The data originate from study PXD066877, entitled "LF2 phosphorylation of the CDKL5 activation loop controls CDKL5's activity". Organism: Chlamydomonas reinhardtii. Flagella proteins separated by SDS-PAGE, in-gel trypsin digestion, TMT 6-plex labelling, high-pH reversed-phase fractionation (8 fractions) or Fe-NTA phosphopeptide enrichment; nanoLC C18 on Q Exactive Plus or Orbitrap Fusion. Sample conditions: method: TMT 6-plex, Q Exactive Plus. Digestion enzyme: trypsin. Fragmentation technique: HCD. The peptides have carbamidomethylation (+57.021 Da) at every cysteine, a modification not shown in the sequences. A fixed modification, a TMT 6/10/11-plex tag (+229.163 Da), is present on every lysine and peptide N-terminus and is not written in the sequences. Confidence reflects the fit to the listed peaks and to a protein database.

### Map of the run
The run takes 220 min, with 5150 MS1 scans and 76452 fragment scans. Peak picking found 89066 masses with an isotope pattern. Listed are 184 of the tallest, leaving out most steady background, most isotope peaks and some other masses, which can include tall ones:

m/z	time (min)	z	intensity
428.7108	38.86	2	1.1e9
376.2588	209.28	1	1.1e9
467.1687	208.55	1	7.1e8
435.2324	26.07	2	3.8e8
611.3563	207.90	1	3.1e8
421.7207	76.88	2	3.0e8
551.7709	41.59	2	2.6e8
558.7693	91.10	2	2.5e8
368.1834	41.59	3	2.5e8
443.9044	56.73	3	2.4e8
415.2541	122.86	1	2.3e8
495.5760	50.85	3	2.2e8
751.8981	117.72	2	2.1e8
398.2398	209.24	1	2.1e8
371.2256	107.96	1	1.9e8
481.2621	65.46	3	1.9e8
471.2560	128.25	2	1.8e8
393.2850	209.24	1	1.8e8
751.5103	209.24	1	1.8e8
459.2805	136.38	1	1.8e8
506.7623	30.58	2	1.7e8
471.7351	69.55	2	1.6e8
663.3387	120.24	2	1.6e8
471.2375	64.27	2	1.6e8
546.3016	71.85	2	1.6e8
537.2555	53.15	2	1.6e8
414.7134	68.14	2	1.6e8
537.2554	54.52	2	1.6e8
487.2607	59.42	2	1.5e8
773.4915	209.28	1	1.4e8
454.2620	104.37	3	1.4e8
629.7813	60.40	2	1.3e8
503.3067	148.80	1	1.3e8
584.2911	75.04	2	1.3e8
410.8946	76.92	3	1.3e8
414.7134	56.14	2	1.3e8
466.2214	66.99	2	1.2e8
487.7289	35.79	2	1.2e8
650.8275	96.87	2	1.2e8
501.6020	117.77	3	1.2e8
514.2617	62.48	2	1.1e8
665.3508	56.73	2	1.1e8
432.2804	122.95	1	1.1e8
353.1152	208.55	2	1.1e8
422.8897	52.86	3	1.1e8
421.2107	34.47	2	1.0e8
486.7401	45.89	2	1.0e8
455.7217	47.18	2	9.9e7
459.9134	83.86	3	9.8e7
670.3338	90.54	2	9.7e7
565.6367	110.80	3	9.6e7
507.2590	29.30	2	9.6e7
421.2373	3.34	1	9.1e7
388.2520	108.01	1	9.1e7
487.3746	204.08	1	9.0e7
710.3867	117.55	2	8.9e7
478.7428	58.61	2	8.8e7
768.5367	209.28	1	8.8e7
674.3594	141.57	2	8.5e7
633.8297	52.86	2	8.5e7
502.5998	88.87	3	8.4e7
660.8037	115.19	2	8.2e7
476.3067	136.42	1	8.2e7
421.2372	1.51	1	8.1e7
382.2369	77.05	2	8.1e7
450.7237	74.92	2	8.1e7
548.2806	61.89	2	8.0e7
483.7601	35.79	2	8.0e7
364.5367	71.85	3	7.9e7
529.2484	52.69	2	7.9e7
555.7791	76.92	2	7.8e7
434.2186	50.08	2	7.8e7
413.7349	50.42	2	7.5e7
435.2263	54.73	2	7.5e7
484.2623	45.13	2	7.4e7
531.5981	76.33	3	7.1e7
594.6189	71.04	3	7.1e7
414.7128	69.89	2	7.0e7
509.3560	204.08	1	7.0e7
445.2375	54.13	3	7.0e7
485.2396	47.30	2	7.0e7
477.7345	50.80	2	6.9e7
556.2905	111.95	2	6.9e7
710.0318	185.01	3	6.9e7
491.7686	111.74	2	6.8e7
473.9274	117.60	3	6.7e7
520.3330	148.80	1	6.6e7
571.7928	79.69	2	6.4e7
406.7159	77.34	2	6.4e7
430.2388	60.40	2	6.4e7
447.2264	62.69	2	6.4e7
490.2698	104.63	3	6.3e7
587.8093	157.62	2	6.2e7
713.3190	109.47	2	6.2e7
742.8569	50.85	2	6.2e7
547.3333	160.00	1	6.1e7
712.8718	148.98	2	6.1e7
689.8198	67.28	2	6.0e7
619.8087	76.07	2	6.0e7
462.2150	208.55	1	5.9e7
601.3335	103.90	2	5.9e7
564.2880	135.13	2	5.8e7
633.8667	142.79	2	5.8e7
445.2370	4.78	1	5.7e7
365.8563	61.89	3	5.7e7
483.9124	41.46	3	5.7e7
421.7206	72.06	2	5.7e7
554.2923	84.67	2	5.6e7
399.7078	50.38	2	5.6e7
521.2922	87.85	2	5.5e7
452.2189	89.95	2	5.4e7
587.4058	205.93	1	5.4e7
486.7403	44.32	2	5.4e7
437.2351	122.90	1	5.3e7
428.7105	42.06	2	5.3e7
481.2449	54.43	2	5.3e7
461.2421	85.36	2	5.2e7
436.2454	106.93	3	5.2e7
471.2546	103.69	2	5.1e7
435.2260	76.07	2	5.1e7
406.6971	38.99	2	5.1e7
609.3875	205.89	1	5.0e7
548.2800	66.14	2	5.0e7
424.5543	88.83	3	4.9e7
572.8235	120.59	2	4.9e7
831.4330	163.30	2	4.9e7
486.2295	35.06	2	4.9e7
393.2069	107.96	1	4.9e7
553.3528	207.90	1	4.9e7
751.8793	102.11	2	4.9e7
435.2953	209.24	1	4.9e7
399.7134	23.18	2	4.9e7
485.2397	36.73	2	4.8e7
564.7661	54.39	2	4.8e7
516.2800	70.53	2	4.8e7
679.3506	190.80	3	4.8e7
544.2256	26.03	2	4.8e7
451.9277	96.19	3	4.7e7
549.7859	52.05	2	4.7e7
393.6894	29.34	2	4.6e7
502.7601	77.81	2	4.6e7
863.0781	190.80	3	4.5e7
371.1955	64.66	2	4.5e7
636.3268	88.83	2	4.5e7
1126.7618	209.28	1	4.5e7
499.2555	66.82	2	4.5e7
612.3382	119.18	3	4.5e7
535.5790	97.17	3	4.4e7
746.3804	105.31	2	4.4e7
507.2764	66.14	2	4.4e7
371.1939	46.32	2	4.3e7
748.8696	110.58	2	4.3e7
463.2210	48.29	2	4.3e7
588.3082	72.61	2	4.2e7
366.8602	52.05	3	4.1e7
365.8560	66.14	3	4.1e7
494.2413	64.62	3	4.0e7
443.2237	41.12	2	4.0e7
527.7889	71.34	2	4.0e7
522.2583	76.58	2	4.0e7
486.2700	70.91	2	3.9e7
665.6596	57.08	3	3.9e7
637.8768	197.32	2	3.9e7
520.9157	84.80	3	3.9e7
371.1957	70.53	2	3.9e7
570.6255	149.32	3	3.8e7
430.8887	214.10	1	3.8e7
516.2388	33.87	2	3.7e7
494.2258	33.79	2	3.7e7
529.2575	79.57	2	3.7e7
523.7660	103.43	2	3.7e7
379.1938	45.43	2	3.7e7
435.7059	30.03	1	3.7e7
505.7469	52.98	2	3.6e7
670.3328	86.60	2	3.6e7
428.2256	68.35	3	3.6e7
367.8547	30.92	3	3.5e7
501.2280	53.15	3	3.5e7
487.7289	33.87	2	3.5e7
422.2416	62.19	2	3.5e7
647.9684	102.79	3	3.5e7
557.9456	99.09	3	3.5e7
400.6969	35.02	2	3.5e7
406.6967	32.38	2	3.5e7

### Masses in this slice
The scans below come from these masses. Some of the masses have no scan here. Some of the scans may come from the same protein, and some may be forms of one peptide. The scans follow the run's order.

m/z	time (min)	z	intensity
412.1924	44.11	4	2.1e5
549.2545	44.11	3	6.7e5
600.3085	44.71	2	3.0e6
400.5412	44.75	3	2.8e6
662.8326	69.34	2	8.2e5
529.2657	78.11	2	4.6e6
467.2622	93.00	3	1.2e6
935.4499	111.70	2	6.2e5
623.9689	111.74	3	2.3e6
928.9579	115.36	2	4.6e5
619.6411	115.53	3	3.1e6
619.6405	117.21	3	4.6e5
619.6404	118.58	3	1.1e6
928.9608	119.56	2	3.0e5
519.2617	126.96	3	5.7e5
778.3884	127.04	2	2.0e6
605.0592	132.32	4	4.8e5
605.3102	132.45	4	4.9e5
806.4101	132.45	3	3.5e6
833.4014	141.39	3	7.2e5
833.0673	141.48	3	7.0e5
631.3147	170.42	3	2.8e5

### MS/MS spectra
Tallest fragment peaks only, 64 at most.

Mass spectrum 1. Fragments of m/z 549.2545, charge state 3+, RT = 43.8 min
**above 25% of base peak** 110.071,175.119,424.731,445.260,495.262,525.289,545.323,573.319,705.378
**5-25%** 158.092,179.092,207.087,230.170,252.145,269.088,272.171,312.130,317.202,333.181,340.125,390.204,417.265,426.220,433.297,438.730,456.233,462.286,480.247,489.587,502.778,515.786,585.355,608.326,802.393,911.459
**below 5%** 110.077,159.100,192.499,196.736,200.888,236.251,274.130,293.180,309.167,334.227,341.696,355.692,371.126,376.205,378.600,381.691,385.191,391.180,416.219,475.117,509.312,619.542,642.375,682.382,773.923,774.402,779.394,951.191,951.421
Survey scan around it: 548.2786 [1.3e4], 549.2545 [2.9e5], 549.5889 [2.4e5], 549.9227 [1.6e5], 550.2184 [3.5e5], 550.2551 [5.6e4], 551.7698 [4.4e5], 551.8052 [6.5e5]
Best candidate: SQQHS[+79.9663]PM[+15.9949]VGGHR, very strong
Explained peaks: imm. H at 110.071 | y1 at 175.119 | b3 at 573.319 | y7-CH4SO at 705.378 | a3 at 545.323 | b2 at 445.260 | y5 at 525.289 | y6-CH4SO at 608.326 | y4 at 426.220 | cleaved tag at 230.170 | b6-H3PO4²⁺ at 438.730 | b5-H3PO4²⁺ at 390.204 | y1-NH3 at 158.092 | b1 at 317.202 | a2 at 417.265 | b4²⁺ at 355.692 | b5-H3PO4 at 779.394 | y7²⁺ at 385.191

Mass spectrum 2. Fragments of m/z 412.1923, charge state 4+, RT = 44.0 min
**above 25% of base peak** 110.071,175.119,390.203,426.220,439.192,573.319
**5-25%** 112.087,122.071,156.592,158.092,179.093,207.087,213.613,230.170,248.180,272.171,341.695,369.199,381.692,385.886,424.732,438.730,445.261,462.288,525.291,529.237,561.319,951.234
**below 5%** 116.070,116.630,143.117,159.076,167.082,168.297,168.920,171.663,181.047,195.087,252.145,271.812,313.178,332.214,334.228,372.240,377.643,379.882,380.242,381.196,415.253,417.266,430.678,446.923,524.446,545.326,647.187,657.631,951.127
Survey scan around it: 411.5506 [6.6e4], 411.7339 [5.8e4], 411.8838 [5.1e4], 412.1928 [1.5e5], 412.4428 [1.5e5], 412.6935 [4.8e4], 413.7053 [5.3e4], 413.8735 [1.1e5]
Same neutral mass as scan 1, in a different charge state and at about the same time. The peaks in common include scan 1's b2, b3, y1, y4 and y5.
Best candidate: SQQHS[+79.9663]PM[+15.9949]VGGHR, very strong
Explained peaks: b5-H3PO4²⁺ at 390.203 | imm. H at 110.071 | y1 at 175.119 | y4 at 426.220 | b3 at 573.319 | b5²⁺ at 439.192 | b6-H3PO4²⁺ at 438.730 | y5 at 525.291 | y3 at 369.199 | y1-NH3 at 158.092 | y2²⁺ at 156.592 | imm. R-NH3 at 112.087 | b2 at 445.261 | y4²⁺ at 213.613 | cleaved tag at 230.170 | a3 at 545.326 | b5-NH3²⁺ at 430.678 | a2 at 417.266 | internal GH at 195.087

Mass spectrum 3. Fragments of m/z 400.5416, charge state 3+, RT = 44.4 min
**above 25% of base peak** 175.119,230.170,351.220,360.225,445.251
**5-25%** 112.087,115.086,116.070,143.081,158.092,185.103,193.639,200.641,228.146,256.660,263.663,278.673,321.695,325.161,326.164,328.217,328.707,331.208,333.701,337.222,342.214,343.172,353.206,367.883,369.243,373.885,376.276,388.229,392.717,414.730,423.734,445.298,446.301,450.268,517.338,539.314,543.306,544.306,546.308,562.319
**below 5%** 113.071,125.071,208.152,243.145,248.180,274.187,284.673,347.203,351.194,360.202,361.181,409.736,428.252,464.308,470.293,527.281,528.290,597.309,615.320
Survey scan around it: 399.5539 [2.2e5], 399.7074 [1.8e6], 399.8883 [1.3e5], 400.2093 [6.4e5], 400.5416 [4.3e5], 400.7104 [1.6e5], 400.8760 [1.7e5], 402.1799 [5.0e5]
Best candidate: RTS[+79.9663]TGGGVR, strong / RT[+79.9663]STGGGVR, very weak
Localization is not certain.
Explained peaks under the best match: y1 at 175.119 | cleaved tag at 230.170 | y5 at 445.251 | y4 at 388.229 | y1-NH3 at 158.092 | imm. R-NH3 at 112.087 | precursor-H3PO4³⁺ at 367.883 | y3 at 331.208 | b1²⁺ at 193.639 | b3-H3PO4²⁺ at 278.673 | b7-H3PO4²⁺ at 414.730 | b2-NH3 at 470.293 | y6-H2O at 528.290 | y7-H3PO4 at 615.320 | y2 at 274.187

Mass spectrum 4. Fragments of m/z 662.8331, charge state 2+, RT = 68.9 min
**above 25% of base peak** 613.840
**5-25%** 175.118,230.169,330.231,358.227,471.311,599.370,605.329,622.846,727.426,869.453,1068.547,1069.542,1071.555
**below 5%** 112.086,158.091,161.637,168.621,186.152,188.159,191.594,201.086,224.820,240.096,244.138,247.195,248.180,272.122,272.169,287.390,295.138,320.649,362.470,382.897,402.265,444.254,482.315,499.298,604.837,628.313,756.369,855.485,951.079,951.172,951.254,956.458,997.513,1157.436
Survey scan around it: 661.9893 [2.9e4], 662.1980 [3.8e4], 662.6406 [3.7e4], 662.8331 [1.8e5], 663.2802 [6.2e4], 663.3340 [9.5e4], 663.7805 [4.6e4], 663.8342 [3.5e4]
Best candidate: QLQQQQS[+79.9663]R, very strong
Explained peaks: precursor-H3PO4²⁺ at 613.840 | cleaved tag at 230.169 | y1 at 175.118 | b1 at 358.227 | y7-H3PO4 at 869.453 | b4 at 727.426 | b3 at 599.370 | b2 at 471.311 | a1 at 330.231 | b5 at 855.485 | imm. R-NH3 at 112.086 | y6-H3PO4 at 756.369 | y5-H3PO4 at 628.313 | y1-NH3 at 158.091 | y2-H3PO4 at 244.138

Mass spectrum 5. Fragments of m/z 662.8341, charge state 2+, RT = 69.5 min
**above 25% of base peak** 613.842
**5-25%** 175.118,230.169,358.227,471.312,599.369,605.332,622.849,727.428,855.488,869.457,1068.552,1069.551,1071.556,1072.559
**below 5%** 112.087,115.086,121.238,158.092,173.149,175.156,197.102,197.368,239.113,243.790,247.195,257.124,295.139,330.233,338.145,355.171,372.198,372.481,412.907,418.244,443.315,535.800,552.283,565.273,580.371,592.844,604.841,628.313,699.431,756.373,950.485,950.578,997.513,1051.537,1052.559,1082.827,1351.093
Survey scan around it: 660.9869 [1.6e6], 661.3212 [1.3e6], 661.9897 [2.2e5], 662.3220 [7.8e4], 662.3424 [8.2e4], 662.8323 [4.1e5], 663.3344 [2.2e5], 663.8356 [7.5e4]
Same precursor as scan 4. The peaks in common include that scan's b1, b2, b3, b4, b5 and y1.
Best candidate: QLQQQQS[+79.9663]R, very strong
Explained peaks: precursor-H3PO4²⁺ at 613.842 | b1 at 358.227 | cleaved tag at 230.169 | b3 at 599.369 | b4 at 727.428 | y1 at 175.118 | y7-H3PO4 at 869.457 | b2 at 471.312 | b5 at 855.488 | a1 at 330.233 | imm. R-NH3 at 112.087 | y1-NH3 at 158.092 | y6-H3PO4 at 756.373 | y5-H3PO4 at 628.313 | a4 at 699.431 | y3-H3PO4 at 372.198 | a2 at 443.315 | internal QQ at 257.124 | b7-H3PO4 at 1052.559

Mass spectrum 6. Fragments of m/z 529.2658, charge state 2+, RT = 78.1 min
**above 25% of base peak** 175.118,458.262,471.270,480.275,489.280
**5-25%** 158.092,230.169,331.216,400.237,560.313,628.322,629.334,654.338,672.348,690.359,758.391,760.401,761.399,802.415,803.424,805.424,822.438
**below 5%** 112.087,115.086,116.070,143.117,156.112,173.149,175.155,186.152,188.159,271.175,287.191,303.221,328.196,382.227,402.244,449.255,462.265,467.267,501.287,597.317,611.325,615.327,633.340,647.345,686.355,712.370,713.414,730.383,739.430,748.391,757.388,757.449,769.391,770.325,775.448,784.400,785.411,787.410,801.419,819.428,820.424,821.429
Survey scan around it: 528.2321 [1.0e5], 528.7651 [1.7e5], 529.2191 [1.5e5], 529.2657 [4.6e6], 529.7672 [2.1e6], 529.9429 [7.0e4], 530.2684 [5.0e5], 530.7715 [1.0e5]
Best candidate: TS[+79.9663]TGGGIR, strong
Explained peaks: precursor-H3PO4²⁺ at 480.275 | y1 at 175.118 | cleaved tag at 230.169 | b6-H3PO4 at 672.348 | y6 at 560.313 | y1-NH3 at 158.092 | b2-H3PO4 at 400.237 | y7-H3PO4 at 629.334 | b1 at 331.216 | a1 at 303.221 | imm. R-NH3 at 112.087 | b6 at 770.325 | y2-NH3 at 271.175 | b5-H3PO4 at 615.327 | y4 at 402.244 | b3-H3PO4 at 501.287 | y3-NH3 at 328.196

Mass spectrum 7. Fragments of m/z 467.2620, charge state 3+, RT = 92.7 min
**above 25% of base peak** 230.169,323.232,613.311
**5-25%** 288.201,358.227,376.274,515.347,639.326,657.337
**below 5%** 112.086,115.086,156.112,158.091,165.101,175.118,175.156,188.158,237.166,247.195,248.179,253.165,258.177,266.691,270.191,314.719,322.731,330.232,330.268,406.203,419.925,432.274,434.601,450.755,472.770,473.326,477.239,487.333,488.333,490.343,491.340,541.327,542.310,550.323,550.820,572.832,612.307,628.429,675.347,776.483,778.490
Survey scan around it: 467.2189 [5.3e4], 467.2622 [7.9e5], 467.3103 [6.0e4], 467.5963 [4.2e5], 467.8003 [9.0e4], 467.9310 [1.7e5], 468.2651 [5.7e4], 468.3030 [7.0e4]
Best candidate: QT[+79.9663]TDIRK, weak / QTT[+79.9663]DIRK, very weak
Localization is not certain.
Explained peaks under the best match: y3²⁺ at 323.232 | cleaved tag at 230.169 | y1 at 376.274 | b4-H3PO4 at 657.337 | b1 at 358.227 | y2-NH3 at 515.347 | precursor-H3PO4³⁺ at 434.601 | a1 at 330.232 | internal IR at 270.191 | b3-H3PO4 at 542.310 | y3-NH3²⁺ at 314.719 | y2²⁺ at 266.691 | imm. R-NH3 at 112.086 | y2-NH3²⁺ at 258.177 | y3-NH3 at 628.429 | a3 at 612.307

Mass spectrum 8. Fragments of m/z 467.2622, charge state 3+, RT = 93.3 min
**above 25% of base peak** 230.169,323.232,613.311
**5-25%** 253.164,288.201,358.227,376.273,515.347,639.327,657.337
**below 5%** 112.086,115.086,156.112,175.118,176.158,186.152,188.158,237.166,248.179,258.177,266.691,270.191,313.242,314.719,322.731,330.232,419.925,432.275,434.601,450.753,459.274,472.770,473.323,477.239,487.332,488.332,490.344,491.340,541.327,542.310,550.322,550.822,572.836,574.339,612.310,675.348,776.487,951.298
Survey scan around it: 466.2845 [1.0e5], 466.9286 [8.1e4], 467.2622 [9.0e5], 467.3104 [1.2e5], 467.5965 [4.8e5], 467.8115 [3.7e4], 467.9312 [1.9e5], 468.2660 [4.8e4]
Best candidate: QTT[+79.9663]DIRK, moderate / QT[+79.9663]TDIRK, very weak
Localization is not certain.
Explained peaks under the best match: y3²⁺ at 323.232 | cleaved tag at 230.169 | y1 at 376.273 | b4-H3PO4 at 657.337 | b1 at 358.227 | y2-NH3 at 515.347 | y3-NH3²⁺ at 314.719 | precursor-H3PO4³⁺ at 434.601 | internal IR at 270.191 | y2²⁺ at 266.691 | a1 at 330.232 | b3-H3PO4 at 542.310 | b2 at 459.274 | y2-NH3²⁺ at 258.177 | imm. R-NH3 at 112.086

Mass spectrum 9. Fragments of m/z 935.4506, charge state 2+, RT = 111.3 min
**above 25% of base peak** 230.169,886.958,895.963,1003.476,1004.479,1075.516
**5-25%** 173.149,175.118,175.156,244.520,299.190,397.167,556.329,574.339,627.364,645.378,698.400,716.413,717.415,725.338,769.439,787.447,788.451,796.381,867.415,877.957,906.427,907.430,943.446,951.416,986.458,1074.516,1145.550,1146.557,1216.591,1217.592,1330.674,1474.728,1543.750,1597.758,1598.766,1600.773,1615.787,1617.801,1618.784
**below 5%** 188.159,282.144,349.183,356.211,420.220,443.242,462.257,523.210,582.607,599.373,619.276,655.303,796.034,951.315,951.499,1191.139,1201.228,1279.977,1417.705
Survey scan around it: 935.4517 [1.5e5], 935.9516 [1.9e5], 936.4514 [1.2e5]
Best candidate: S[+79.9663]GSLAAAPPSSSQASSR, very strong
Explained peaks: y10 iso1 at 1004.479 | y10 at 1003.476 | cleaved tag at 230.169 | b7-H3PO4 at 769.439 | b5-H3PO4 at 627.364 | b6-H3PO4 at 698.400 | y1 at 175.118 | y10-NH3 at 986.458 | b1 at 397.167 | b7 at 867.415 | b6 at 796.381 | y12 at 1145.550 | y11 at 1074.516 | y13 at 1216.591 | b5 at 725.338 | y9 iso1 at 907.430 | y9 at 906.427 | b4-H3PO4 at 556.329 | b3-H3PO4 at 443.242 | y3 at 349.183 | b3-H2O at 523.210 | y4 at 420.220 | internal PPS at 282.144 | b2-H3PO4 at 356.211

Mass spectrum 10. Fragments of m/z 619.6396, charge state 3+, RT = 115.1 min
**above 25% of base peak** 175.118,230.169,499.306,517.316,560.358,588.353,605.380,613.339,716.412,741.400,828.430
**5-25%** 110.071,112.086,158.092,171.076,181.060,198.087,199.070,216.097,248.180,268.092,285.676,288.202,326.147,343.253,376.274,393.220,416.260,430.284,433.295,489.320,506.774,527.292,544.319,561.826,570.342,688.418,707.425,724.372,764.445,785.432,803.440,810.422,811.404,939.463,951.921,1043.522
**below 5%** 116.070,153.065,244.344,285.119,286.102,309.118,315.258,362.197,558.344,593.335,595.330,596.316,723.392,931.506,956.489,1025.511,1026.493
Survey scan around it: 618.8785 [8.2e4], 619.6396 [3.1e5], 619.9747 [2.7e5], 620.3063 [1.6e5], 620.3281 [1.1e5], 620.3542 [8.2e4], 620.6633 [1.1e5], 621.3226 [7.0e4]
Best candidate: LSSAQSQSQS[+79.9663]QQLR, very strong
Explained peaks: b4 at 588.353 | b3 at 517.316 | y7-H3PO4 at 828.430 | y1 at 175.118 | cleaved tag at 230.169 | b5 at 716.412 | b3-H2O at 499.306 | y5-H3PO4 at 613.339 | a4 at 560.358 | y6-H3PO4 at 741.400 | y2 at 288.202 | b2 at 430.284 | internal QS at 216.097 | b6 at 803.440 | y9-H3PO4 at 1043.522 | internal QS-H2O at 198.087 | b1 at 343.253 | y4 at 544.319 | a5 at 688.418 | y4-NH3 at 527.292 | y3 at 416.260 | b4-H2O at 570.342 | imm. R-NH3 at 112.086 | y1-NH3 at 158.092 | b6-H2O at 785.432 | a3 at 489.320 | a1 at 315.258 | y8-H3PO4 at 956.489 | b7 at 931.506

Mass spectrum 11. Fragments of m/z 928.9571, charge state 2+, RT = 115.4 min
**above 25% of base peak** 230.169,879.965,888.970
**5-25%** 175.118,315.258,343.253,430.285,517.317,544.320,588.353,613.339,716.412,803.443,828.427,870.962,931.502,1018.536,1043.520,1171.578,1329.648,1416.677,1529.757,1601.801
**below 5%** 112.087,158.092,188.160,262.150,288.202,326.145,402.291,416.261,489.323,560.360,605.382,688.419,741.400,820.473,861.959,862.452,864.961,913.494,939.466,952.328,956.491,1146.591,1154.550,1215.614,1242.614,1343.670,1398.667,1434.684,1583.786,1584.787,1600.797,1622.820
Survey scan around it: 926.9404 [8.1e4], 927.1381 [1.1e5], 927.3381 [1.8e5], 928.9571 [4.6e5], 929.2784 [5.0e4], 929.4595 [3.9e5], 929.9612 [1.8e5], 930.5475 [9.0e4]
The same neutral mass as scan 10, in a different charge state and at about the same time. Recurring here: scan 10's b4, b5, b6, b7, y1, y2, y3 and y4.
Best candidate: LSSAQSQSQS[+79.9663]QQLR, very strong
Explained peaks: precursor-H3PO4²⁺ at 879.965 | cleaved tag at 230.169 | y13-H3PO4 at 1416.677 | y1 at 175.118 | b1 at 343.253 | b5 at 716.412 | a1 at 315.258 | b2 at 430.285 | b4 at 588.353 | b3 at 517.317 | b7 at 931.502 | y9-H3PO4 at 1043.520 | y4 at 544.320 | y12-H3PO4 at 1329.648 | b6 at 803.443 | b8 at 1018.536 | y5-H3PO4 at 613.339 | y7-H3PO4 at 828.427 | y10-H3PO4 at 1171.578 | y11-H3PO4 at 1242.614 | a5 at 688.419 | a4 at 560.360 | b9 at 1146.591 | y6-H3PO4 at 741.400 | b10-H3PO4 at 1215.614 | y1-NH3 at 158.092 | y8-H3PO4 at 956.491 | y2 at 288.202 | a2 at 402.291 | imm. R-NH3 at 112.087 | b7-H2O at 913.494 | a3 at 489.323 | b11-H3PO4 at 1343.670 | y3 at 416.261

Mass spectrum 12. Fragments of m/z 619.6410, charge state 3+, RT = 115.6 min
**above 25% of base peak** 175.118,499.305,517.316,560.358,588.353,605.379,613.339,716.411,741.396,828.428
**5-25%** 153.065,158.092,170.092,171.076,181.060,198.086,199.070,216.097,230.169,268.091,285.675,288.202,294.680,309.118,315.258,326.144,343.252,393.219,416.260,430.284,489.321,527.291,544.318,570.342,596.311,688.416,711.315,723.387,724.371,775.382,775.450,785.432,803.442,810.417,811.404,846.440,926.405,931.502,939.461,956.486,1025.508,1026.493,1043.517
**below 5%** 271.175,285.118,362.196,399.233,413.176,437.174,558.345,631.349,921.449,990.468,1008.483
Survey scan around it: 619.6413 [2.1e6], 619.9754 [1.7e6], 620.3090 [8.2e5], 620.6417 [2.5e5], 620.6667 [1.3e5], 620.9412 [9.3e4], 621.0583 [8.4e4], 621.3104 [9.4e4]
The same neutral mass as scan 11, at another charge and at about the same time. Recurring here: that scan's b4, b5, b6, b7, y1, y2, y3 and y4.
Best candidate: LSSAQSQSQS[+79.9663]QQLR, very strong
Explained peaks: b4 at 588.353 | b3 at 517.316 | y7-H3PO4 at 828.428 | b5 at 716.411 | b3-H2O at 499.305 | y1 at 175.118 | y5-H3PO4 at 613.339 | a4 at 560.358 | y6-H3PO4 at 741.396 | b2 at 430.284 | b1 at 343.252 | internal QS-H2O at 198.086 | y9-H3PO4 at 1043.517 | y2 at 288.202 | internal QS at 216.097 | cleaved tag at 230.169 | y4 at 544.318 | y3 at 416.260 | a5 at 688.416 | b4-H2O at 570.342 | b6 at 803.442 | a3 at 489.321 | b6-H2O at 785.432 | b7 at 931.502 | y4-NH3 at 527.291 | y8-H3PO4 at 956.486 | y1-NH3 at 158.092 | a1 at 315.258 | y5 at 711.315 | y7 at 926.405 | a6 at 775.450 | y2-NH3 at 271.175 | y3-NH3 at 399.233

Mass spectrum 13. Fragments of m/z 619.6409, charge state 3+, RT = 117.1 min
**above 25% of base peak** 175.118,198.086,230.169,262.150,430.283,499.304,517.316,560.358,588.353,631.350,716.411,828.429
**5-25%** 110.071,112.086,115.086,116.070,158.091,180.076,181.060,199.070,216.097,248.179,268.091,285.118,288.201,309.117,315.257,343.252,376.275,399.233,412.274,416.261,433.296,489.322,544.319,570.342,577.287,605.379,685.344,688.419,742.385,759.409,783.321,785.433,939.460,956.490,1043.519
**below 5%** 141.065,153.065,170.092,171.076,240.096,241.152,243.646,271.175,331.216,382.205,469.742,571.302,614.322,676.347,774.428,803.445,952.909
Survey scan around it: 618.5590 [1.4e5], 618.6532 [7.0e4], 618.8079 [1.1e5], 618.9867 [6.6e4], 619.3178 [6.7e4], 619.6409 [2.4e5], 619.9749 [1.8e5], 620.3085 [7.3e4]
Same precursor as scan 12. A modification may sit on another residue here, which would move the fragments between the two sites. Recurring here: that scan's b3, b4, b5, b6, y1, y2, y3 and y4.
Best candidate: LSSAQSQS[+79.9663]QSQQLR, very strong
Explained peaks: b3 at 517.316 | b4 at 588.353 | y1 at 175.118 | cleaved tag at 230.169 | b3-H2O at 499.304 | b5 at 716.411 | y5 at 631.350 | y7-H3PO4 at 828.429 | internal QS-H2O at 198.086 | a4 at 560.358 | b2 at 430.283 | y2 at 288.201 | b1 at 343.252 | y4 at 544.319 | a3 at 489.322 | y6 at 759.409 | y9-H3PO4 at 1043.519 | y1-NH3 at 158.091 | a5 at 688.419 | y3 at 416.261 | y6-NH3 at 742.385 | b4-H2O at 570.342 | internal QS at 216.097 | a1 at 315.257 | imm. R-NH3 at 112.086 | y8-H3PO4 at 956.490 | b2-H2O at 412.274 | b6-H2O at 785.433 | y3-NH3 at 399.233 | y5-NH3 at 614.322 | y2-NH3 at 271.175 | b6 at 803.445

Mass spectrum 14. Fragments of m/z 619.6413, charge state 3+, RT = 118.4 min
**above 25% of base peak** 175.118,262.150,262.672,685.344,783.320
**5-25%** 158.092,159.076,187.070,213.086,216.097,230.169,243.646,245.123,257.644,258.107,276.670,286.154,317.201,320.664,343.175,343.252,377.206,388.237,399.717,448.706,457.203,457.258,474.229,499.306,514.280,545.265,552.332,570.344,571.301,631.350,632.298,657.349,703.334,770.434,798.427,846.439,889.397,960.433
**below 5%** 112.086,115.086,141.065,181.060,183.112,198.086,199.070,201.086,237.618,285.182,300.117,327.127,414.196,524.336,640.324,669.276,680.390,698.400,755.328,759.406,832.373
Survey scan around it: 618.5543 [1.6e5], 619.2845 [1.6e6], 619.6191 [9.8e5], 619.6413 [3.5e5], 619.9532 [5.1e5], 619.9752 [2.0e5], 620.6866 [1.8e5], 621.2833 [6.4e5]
The same precursor as scan 13. A modification may sit on another residue here, which would move the fragments between the two sites. Shared peaks include that scan's b1, y1, y5 and y6.
Best candidate: LSS[+79.9663]AQSQSQSQQLR, weak / LS[+79.9663]SAQSQSQSQQLR, very weak / LSSAQS[+79.9663]QSQSQQLR, very weak
Localization is not certain.
Explained peaks under the best match: y1 at 175.118 | cleaved tag at 230.169 | y7 at 846.439 | y5 at 631.350 | y1-NH3 at 158.092 | b4-H3PO4 at 570.344 | b1 at 343.252 | b3-H3PO4 at 499.306 | y6 at 759.406 | b5-H3PO4 at 698.400 | imm. R-NH3 at 112.086

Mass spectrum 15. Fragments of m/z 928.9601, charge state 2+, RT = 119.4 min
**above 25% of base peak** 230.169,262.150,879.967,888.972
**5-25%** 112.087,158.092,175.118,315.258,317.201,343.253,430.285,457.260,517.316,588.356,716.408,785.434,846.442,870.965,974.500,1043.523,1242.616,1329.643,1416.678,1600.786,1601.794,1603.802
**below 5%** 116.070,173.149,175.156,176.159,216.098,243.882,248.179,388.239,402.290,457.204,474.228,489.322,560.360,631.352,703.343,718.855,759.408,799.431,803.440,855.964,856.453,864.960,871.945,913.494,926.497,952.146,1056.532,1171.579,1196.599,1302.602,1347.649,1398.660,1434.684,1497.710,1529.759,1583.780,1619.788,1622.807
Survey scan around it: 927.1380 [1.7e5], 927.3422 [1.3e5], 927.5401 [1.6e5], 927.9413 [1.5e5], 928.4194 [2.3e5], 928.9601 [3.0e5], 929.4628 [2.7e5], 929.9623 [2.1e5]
The same neutral mass as scan 12, in a different charge state, but 4 min later. A modification may sit on another residue here, which would move the fragments between the two sites. Recurring here: that scan's b1, b2, b3, b4, b5 and y1.
Best candidate: LSSAQS[+79.9663]QSQSQQLR, very strong
Explained peaks: precursor-H3PO4²⁺ at 879.967 | cleaved tag at 230.169 | y1 at 175.118 | y13-H3PO4 at 1416.678 | b1 at 343.253 | a1 at 315.258 | y12-H3PO4 at 1329.643 | y9-H3PO4 at 1043.523 | b3 at 517.316 | b5 at 716.408 | b2 at 430.285 | b4 at 588.356 | y8 at 974.500 | imm. R-NH3 at 112.087 | b6-H3PO4 at 785.434 | y7 at 846.442 | y1-NH3 at 158.092 | y11-H3PO4 at 1242.616 | b7-H3PO4 at 913.494 | a3 at 489.322 | y5 at 631.352 | y10-H3PO4 at 1171.579 | a4 at 560.360 | a2 at 402.290 | y6 at 759.408 | internal QS at 216.098

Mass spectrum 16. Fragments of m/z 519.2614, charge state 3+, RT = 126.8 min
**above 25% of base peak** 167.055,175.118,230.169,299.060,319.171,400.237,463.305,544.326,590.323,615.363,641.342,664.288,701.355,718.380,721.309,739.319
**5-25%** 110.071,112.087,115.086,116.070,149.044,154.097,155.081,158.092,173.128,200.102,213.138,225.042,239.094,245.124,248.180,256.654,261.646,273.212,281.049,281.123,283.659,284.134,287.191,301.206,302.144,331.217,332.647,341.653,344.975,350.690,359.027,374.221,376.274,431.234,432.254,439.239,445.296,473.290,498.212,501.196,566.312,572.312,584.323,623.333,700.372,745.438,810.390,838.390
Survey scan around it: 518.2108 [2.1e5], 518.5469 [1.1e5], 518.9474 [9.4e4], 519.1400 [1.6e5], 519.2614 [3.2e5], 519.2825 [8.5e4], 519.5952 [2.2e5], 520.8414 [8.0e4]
Best candidate: TS[+79.9663]PSGVQASIGSR, very strong
Explained peaks: y6 at 590.323 | cleaved tag at 230.169 | y1 at 175.118 | y7 at 718.380 | b2-H3PO4 at 400.237 | y3 at 319.171 | b4-H2O at 664.288 | b5-H3PO4 at 641.342 | y7-NH3 at 701.355 | b5 at 739.319 | b5-H2O at 721.309 | y1-NH3 at 158.092 | b2 at 498.212 | y3-NH3 at 302.144 | y4 at 432.254 | imm. R-NH3 at 112.087 | b6 at 838.390 | a6 at 810.390 | internal QA at 200.102 | y7-H2O²⁺ at 350.690 | b1 at 331.217 | b4-H3PO4 at 584.323 | y7-H2O at 700.372 | y2-NH3 at 245.124 | y6-H2O at 572.312

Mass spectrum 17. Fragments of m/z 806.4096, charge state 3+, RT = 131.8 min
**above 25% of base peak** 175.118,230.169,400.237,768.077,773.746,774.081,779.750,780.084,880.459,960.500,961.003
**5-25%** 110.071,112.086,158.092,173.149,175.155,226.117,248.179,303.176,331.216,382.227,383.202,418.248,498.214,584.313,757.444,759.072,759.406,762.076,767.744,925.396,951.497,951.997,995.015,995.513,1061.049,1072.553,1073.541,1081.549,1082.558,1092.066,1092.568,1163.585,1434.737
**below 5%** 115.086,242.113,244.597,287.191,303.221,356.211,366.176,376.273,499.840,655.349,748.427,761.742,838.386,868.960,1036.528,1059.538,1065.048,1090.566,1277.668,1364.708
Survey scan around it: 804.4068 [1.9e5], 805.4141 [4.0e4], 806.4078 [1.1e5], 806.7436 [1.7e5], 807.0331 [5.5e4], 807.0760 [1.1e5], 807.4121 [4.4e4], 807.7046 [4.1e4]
Against scan 16, this peptide measures about 861.44 Da heavier. Recurring here: scan 16's b1, b2, b6 and y1.
Best candidate: TS[+79.9663]PSGVQASIGSRPQAPSPQR, moderate / TSPS[+79.9663]GVQASIGSRPQAPSPQR, very weak
Localization is not certain.
Explained peaks under the best match: y19²⁺ iso1 at 961.003 | b2-H3PO4 at 400.237 | cleaved tag at 230.169 | precursor-H3PO4³⁺ iso1 at 774.081 | y1 at 175.118 | y19²⁺ at 960.500 | y8 at 880.459 | precursor-H3PO4³⁺ at 773.746 | y11-NH3 at 1163.585 | y19-H2O²⁺ iso1 at 951.997 | b1 at 331.216 | y3-NH3 at 383.202 | y5 at 584.313 | y19-H2O²⁺ at 951.497 | imm. R-NH3 at 112.086 | y1-NH3 at 158.092 | y2 at 303.176 | b2 at 498.214 | y14-NH3 at 1434.737 | y20-H3PO4²⁺ at 995.015 | a1 at 303.221 | b6 at 838.386 | internal PSG at 242.113 | y6 at 655.349

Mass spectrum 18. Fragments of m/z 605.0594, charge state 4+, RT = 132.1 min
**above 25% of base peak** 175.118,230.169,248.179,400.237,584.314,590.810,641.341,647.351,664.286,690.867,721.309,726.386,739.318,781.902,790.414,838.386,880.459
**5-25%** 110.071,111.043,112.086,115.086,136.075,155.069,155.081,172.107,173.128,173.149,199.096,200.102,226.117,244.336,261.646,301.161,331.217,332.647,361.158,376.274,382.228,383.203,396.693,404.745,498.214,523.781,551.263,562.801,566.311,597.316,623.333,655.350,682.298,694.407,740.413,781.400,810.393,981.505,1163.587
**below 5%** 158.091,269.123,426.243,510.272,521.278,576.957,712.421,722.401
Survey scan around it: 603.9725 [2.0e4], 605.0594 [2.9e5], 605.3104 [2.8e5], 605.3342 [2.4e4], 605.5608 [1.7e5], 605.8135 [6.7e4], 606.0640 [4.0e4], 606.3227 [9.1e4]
Compared with scan 16, the neutral mass is about 861.45 Da heavier. Recurring here: that scan's b1, b2, b5, b6 and y1.
Best candidate: TS[+79.9663]PSGVQASIGSRPQAPSPQR, very strong
Explained peaks: y11²⁺ at 590.810 | y13²⁺ at 690.867 | y14²⁺ at 726.386 | y8 at 880.459 | y1 at 175.118 | b4-H2O at 664.286 | b5 at 739.318 | y15²⁺ at 790.414 | b6 at 838.386 | cleaved tag at 230.169 | b5-H2O at 721.309 | y12²⁺ at 647.351 | y15-NH3²⁺ at 781.902 | y5 at 584.314 | b5-H3PO4 at 641.341 | internal PQ at 226.117 | b2 at 498.214 | y11-NH3 at 1163.587 | y3-NH3 at 383.203 | y6 at 655.350 | internal QA at 200.102 | b6-H3PO4 at 740.413 | imm. R-NH3 at 112.086 | a6 at 810.393 | b1 at 331.217 | internal GSR at 301.161 | b4 at 682.298 | internal QA-CO at 172.107 | y1-NH3 at 158.091 | y9-NH3²⁺ at 510.272

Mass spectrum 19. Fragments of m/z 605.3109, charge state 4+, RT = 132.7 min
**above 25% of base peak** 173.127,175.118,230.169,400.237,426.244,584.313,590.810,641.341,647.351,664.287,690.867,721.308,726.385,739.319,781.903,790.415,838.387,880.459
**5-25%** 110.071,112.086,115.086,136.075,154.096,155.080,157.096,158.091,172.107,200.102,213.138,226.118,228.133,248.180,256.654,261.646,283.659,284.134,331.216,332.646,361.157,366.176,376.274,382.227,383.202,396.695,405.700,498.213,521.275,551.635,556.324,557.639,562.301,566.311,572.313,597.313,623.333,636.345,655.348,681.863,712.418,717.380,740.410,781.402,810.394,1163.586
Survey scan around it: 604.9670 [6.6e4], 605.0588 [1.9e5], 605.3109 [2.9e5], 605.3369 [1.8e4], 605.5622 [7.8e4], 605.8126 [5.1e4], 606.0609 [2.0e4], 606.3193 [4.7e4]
Best candidate: TS[+79.9663]PSGVQASIGSRPQAPSPQR via the M+1 peak, very strong
Explained peaks: y11²⁺ at 590.810 | y13²⁺ at 690.867 | y14²⁺ at 726.385 | b2-H3PO4 at 400.237 | y8 at 880.459 | b5 at 739.319 | y12²⁺ at 647.351 | y1 at 175.118 | b5-H2O at 721.308 | b4-H2O at 664.287 | y5 at 584.313 | cleaved tag at 230.169 | y15²⁺ at 790.415 | y15-NH3²⁺ at 781.903 | b6 at 838.387 | b5-H3PO4 at 641.341 | a6 at 810.394 | b2 at 498.213 | y11-NH3 at 1163.586 | internal PQ at 226.118 | y6 at 655.348 | y3-NH3 at 383.202 | b1 at 331.216 | imm. R-NH3 at 112.086 | internal GV at 157.096 | y10²⁺ at 562.301 | b6-H3PO4 at 740.410 | y13-H2O²⁺ at 681.863 | internal QA at 200.102 | y15-H2O²⁺ at 781.402 | y1-NH3 at 158.091 | y14-H2O²⁺ at 717.380 | internal QA-CO at 172.107 | internal VQ at 228.133

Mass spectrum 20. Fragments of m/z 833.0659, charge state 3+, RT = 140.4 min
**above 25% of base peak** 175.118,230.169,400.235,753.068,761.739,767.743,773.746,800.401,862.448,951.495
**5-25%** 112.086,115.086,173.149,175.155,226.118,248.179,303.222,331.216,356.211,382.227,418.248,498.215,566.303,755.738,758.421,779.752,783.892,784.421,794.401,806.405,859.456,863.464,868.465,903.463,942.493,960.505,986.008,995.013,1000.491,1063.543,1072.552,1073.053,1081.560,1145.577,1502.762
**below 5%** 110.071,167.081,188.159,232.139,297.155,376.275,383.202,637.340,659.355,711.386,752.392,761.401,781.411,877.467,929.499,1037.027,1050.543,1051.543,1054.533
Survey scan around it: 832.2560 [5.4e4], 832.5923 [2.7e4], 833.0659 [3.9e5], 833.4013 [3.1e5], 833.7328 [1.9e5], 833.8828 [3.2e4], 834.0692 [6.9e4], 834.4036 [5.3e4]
Best candidate: TS[+79.9663]PSGVQASIGSRPQAPS[+79.9663]PQR, weak / TSPSGVQAS[+79.9663]IGSRPQAPS[+79.9663]PQR, very weak / TSPSGVQASIGS[+79.9663]RPQAPS[+79.9663]PQR, very weak / TSPS[+79.9663]GVQASIGSRPQAPS[+79.9663]PQR, very weak
Localization is not certain.
Explained peaks under the best match: y19-H3PO4²⁺ at 951.495 | y1 at 175.118 | cleaved tag at 230.169 | y8-H3PO4 at 862.448 | precursor-H3PO4³⁺ at 800.401 | y5-H3PO4 at 566.303 | b1 at 331.216 | b7-H3PO4 at 868.465 | imm. R-NH3 at 112.086 | y17-H3PO4²⁺ at 859.456 | y19²⁺ at 1000.491 | a1 at 303.222 | b2 at 498.215 | y3-NH3 at 383.202 | y6-H3PO4 at 637.340 | y15-H3PO4²⁺ at 781.411 | internal PQA at 297.155

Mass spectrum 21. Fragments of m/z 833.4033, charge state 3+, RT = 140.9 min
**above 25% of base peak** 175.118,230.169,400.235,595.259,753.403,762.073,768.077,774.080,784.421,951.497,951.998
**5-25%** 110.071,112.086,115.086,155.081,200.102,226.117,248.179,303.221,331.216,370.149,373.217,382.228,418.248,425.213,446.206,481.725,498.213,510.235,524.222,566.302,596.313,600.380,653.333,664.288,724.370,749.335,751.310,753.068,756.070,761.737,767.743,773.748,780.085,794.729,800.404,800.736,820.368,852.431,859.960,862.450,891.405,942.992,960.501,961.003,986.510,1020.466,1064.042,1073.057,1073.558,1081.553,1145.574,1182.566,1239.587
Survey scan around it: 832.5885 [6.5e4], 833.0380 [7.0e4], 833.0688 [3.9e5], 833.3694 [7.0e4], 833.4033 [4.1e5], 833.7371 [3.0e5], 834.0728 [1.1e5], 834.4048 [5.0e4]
Best candidate: TS[+79.9663]PSGVQASIGSRPQAPS[+79.9663]PQR via the M+1 peak, weak / TSPS[+79.9663]GVQASIGSRPQAPS[+79.9663]PQR via the M+1 peak, very weak
Localization is not certain.
Explained peaks under the best match: y3 at 400.235 | y19-H3PO4²⁺ iso1 at 951.998 | y1 at 175.118 | cleaved tag at 230.169 | y19-H3PO4²⁺ at 951.497 | b3 at 595.259 | precursor-H3PO4³⁺ iso1 at 800.736 | y5-H3PO4 at 566.302 | y8-H3PO4 at 862.450 | b1 at 331.216 | b6-H2O at 820.368 | b2 at 498.213 | a1 at 303.221 | precursor-H3PO4³⁺ at 800.404 | imm. R-NH3 at 112.086 | y5 at 664.288 | b8-NH3 at 1020.466

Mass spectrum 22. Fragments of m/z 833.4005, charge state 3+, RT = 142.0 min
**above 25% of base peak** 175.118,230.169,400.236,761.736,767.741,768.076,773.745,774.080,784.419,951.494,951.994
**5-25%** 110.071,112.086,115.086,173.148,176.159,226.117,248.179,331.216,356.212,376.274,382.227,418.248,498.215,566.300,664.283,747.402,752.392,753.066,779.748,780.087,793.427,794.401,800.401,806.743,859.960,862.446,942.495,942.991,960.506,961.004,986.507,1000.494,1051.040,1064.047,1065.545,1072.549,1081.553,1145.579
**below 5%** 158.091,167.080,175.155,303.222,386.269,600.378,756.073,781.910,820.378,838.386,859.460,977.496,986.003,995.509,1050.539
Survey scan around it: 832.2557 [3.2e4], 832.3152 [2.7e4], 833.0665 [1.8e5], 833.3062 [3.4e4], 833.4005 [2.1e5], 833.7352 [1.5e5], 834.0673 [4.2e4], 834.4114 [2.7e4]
Best candidate: TS[+79.9663]PSGVQASIGSRPQAPS[+79.9663]PQR via the M+1 peak, weak / TSPS[+79.9663]GVQASIGSRPQAPS[+79.9663]PQR via the M+1 peak, very weak
Localization is not certain.
Explained peaks under the best match: y19-H3PO4²⁺ iso1 at 951.994 | y19-H3PO4²⁺ at 951.494 | y1 at 175.118 | cleaved tag at 230.169 | y8-H3PO4 at 862.446 | precursor-H3PO4³⁺ at 800.401 | y5-H3PO4 at 566.300 | b1 at 331.216 | imm. R-NH3 at 112.086 | y17-H3PO4²⁺ iso1 at 859.960 | b2 at 498.215 | y19²⁺ at 1000.494 | y5 at 664.283 | b6-H2O at 820.378 | y17-H3PO4²⁺ at 859.460 | a1 at 303.222 | y1-NH3 at 158.091 | b6 at 838.386

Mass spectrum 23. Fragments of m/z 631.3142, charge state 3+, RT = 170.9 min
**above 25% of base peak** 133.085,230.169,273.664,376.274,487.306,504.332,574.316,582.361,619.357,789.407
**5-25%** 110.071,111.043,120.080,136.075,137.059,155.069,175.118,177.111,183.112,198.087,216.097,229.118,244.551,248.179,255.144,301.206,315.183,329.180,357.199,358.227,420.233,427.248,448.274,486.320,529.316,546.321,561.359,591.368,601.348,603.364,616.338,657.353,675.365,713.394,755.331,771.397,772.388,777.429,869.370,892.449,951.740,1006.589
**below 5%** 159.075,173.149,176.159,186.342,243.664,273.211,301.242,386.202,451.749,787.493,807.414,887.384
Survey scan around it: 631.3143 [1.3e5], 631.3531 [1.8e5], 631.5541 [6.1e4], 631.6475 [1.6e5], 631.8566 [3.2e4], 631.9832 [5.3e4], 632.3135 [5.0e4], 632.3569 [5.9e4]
Best candidate: AGS[+79.9663]FTNLDGTDQK, very strong
Explained peaks: cleaved tag at 230.169 | y1 at 376.274 | y2 at 504.332 | b4-H3PO4 at 574.316 | y3 at 619.357 | b6-H3PO4 at 789.407 | y2-NH3 at 487.306 | b3-H3PO4 at 427.248 | b2 at 358.227 | y5 at 777.429 | internal TNL at 329.180 | b5-H3PO4 at 675.365 | imm. F at 120.080 | b5-H2O at 755.331 | b1 at 301.206 | internal TN at 216.097 | internal TN-H2O at 198.087 | y2-H2O at 486.320 | y6 at 892.449 | y3-H2O at 601.348 | internal LD at 229.118 | b6-H2O at 869.370 | internal GT at 159.075 | a1 at 273.211 | b6 at 887.384

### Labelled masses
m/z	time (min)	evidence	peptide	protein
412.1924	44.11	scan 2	SQQHS[+79.9663]PM[+15.9949]VGGHR	Uncharacterized protein (A0A2K3E5B6)
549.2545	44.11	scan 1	SQQHS[+79.9663]PM[+15.9949]VGGHR	Uncharacterized protein (A0A2K3E5B6)
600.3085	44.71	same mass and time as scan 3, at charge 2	RTS[+79.9663]TGGGVR (site uncertain)	Uncharacterized protein (A0A2K3E5B6)
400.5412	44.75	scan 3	RTS[+79.9663]TGGGVR (site uncertain)	Uncharacterized protein (A0A2K3E5B6)
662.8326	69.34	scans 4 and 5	QLQQQQS[+79.9663]R	Uncharacterized protein (A0A2K3E5B6)
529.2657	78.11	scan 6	TS[+79.9663]TGGGIR	Uncharacterized protein (A0A2K3E5B6)
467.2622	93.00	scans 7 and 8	QTT[+79.9663]DIRK (uncertain)	Uncharacterized protein (A0A2K3E5B6), if the peptide is right
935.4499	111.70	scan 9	S[+79.9663]GSLAAAPPSSSQASSR	Uncharacterized protein (A0A2K3E5B6)
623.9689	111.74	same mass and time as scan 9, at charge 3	S[+79.9663]GSLAAAPPSSSQASSR	Uncharacterized protein (A0A2K3E5B6)
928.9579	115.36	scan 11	LSSAQSQSQS[+79.9663]QQLR	Uncharacterized protein (A0A2K3E5B6)
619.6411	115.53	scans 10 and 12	LSSAQSQSQS[+79.9663]QQLR	Uncharacterized protein (A0A2K3E5B6)
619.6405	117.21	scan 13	LSSAQSQS[+79.9663]QSQQLR	Uncharacterized protein (A0A2K3E5B6)
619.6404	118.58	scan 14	LSS[+79.9663]AQSQSQSQQLR (site uncertain)	Uncharacterized protein (A0A2K3E5B6)
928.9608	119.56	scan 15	LSSAQS[+79.9663]QSQSQQLR	Uncharacterized protein (A0A2K3E5B6)
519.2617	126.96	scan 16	TS[+79.9663]PSGVQASIGSR	Uncharacterized protein (A0A2K3E5B6)
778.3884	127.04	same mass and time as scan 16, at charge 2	TS[+79.9663]PSGVQASIGSR	Uncharacterized protein (A0A2K3E5B6)
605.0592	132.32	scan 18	TS[+79.9663]PSGVQASIGSRPQAPSPQR	Uncharacterized protein (A0A2K3E5B6)
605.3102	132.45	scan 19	TS[+79.9663]PSGVQASIGSRPQAPSPQR via the M+1 peak	Uncharacterized protein (A0A2K3E5B6)
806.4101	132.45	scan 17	TS[+79.9663]PSGVQASIGSRPQAPSPQR (site uncertain)	Uncharacterized protein (A0A2K3E5B6)
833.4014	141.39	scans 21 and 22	TS[+79.9663]PSGVQASIGSRPQAPS[+79.9663]PQR via the M+1 peak (uncertain)	Uncharacterized protein (A0A2K3E5B6), if the peptide is right
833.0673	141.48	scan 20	TS[+79.9663]PSGVQASIGSRPQAPS[+79.9663]PQR (site uncertain)	Uncharacterized protein (A0A2K3E5B6)
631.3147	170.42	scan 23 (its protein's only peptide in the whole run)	AGS[+79.9663]FTNLDGTDQK	Kelch repeat protein (A8IWE8) (rests on one peptide)

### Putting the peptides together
- Scans 1, 2, 3, 4, 5, 6, 9, 10, 11, 12, 13, 14, 15, 16, 17, 18, 19 and 20: 8 peptides of Uncharacterized protein (CHLRE_01g009500v5, A0A2K3E5B6). These scans cover residues 582-636 and 677-710 of its 764 residues. Scans 7, 8, 21 and 22 may belong here too.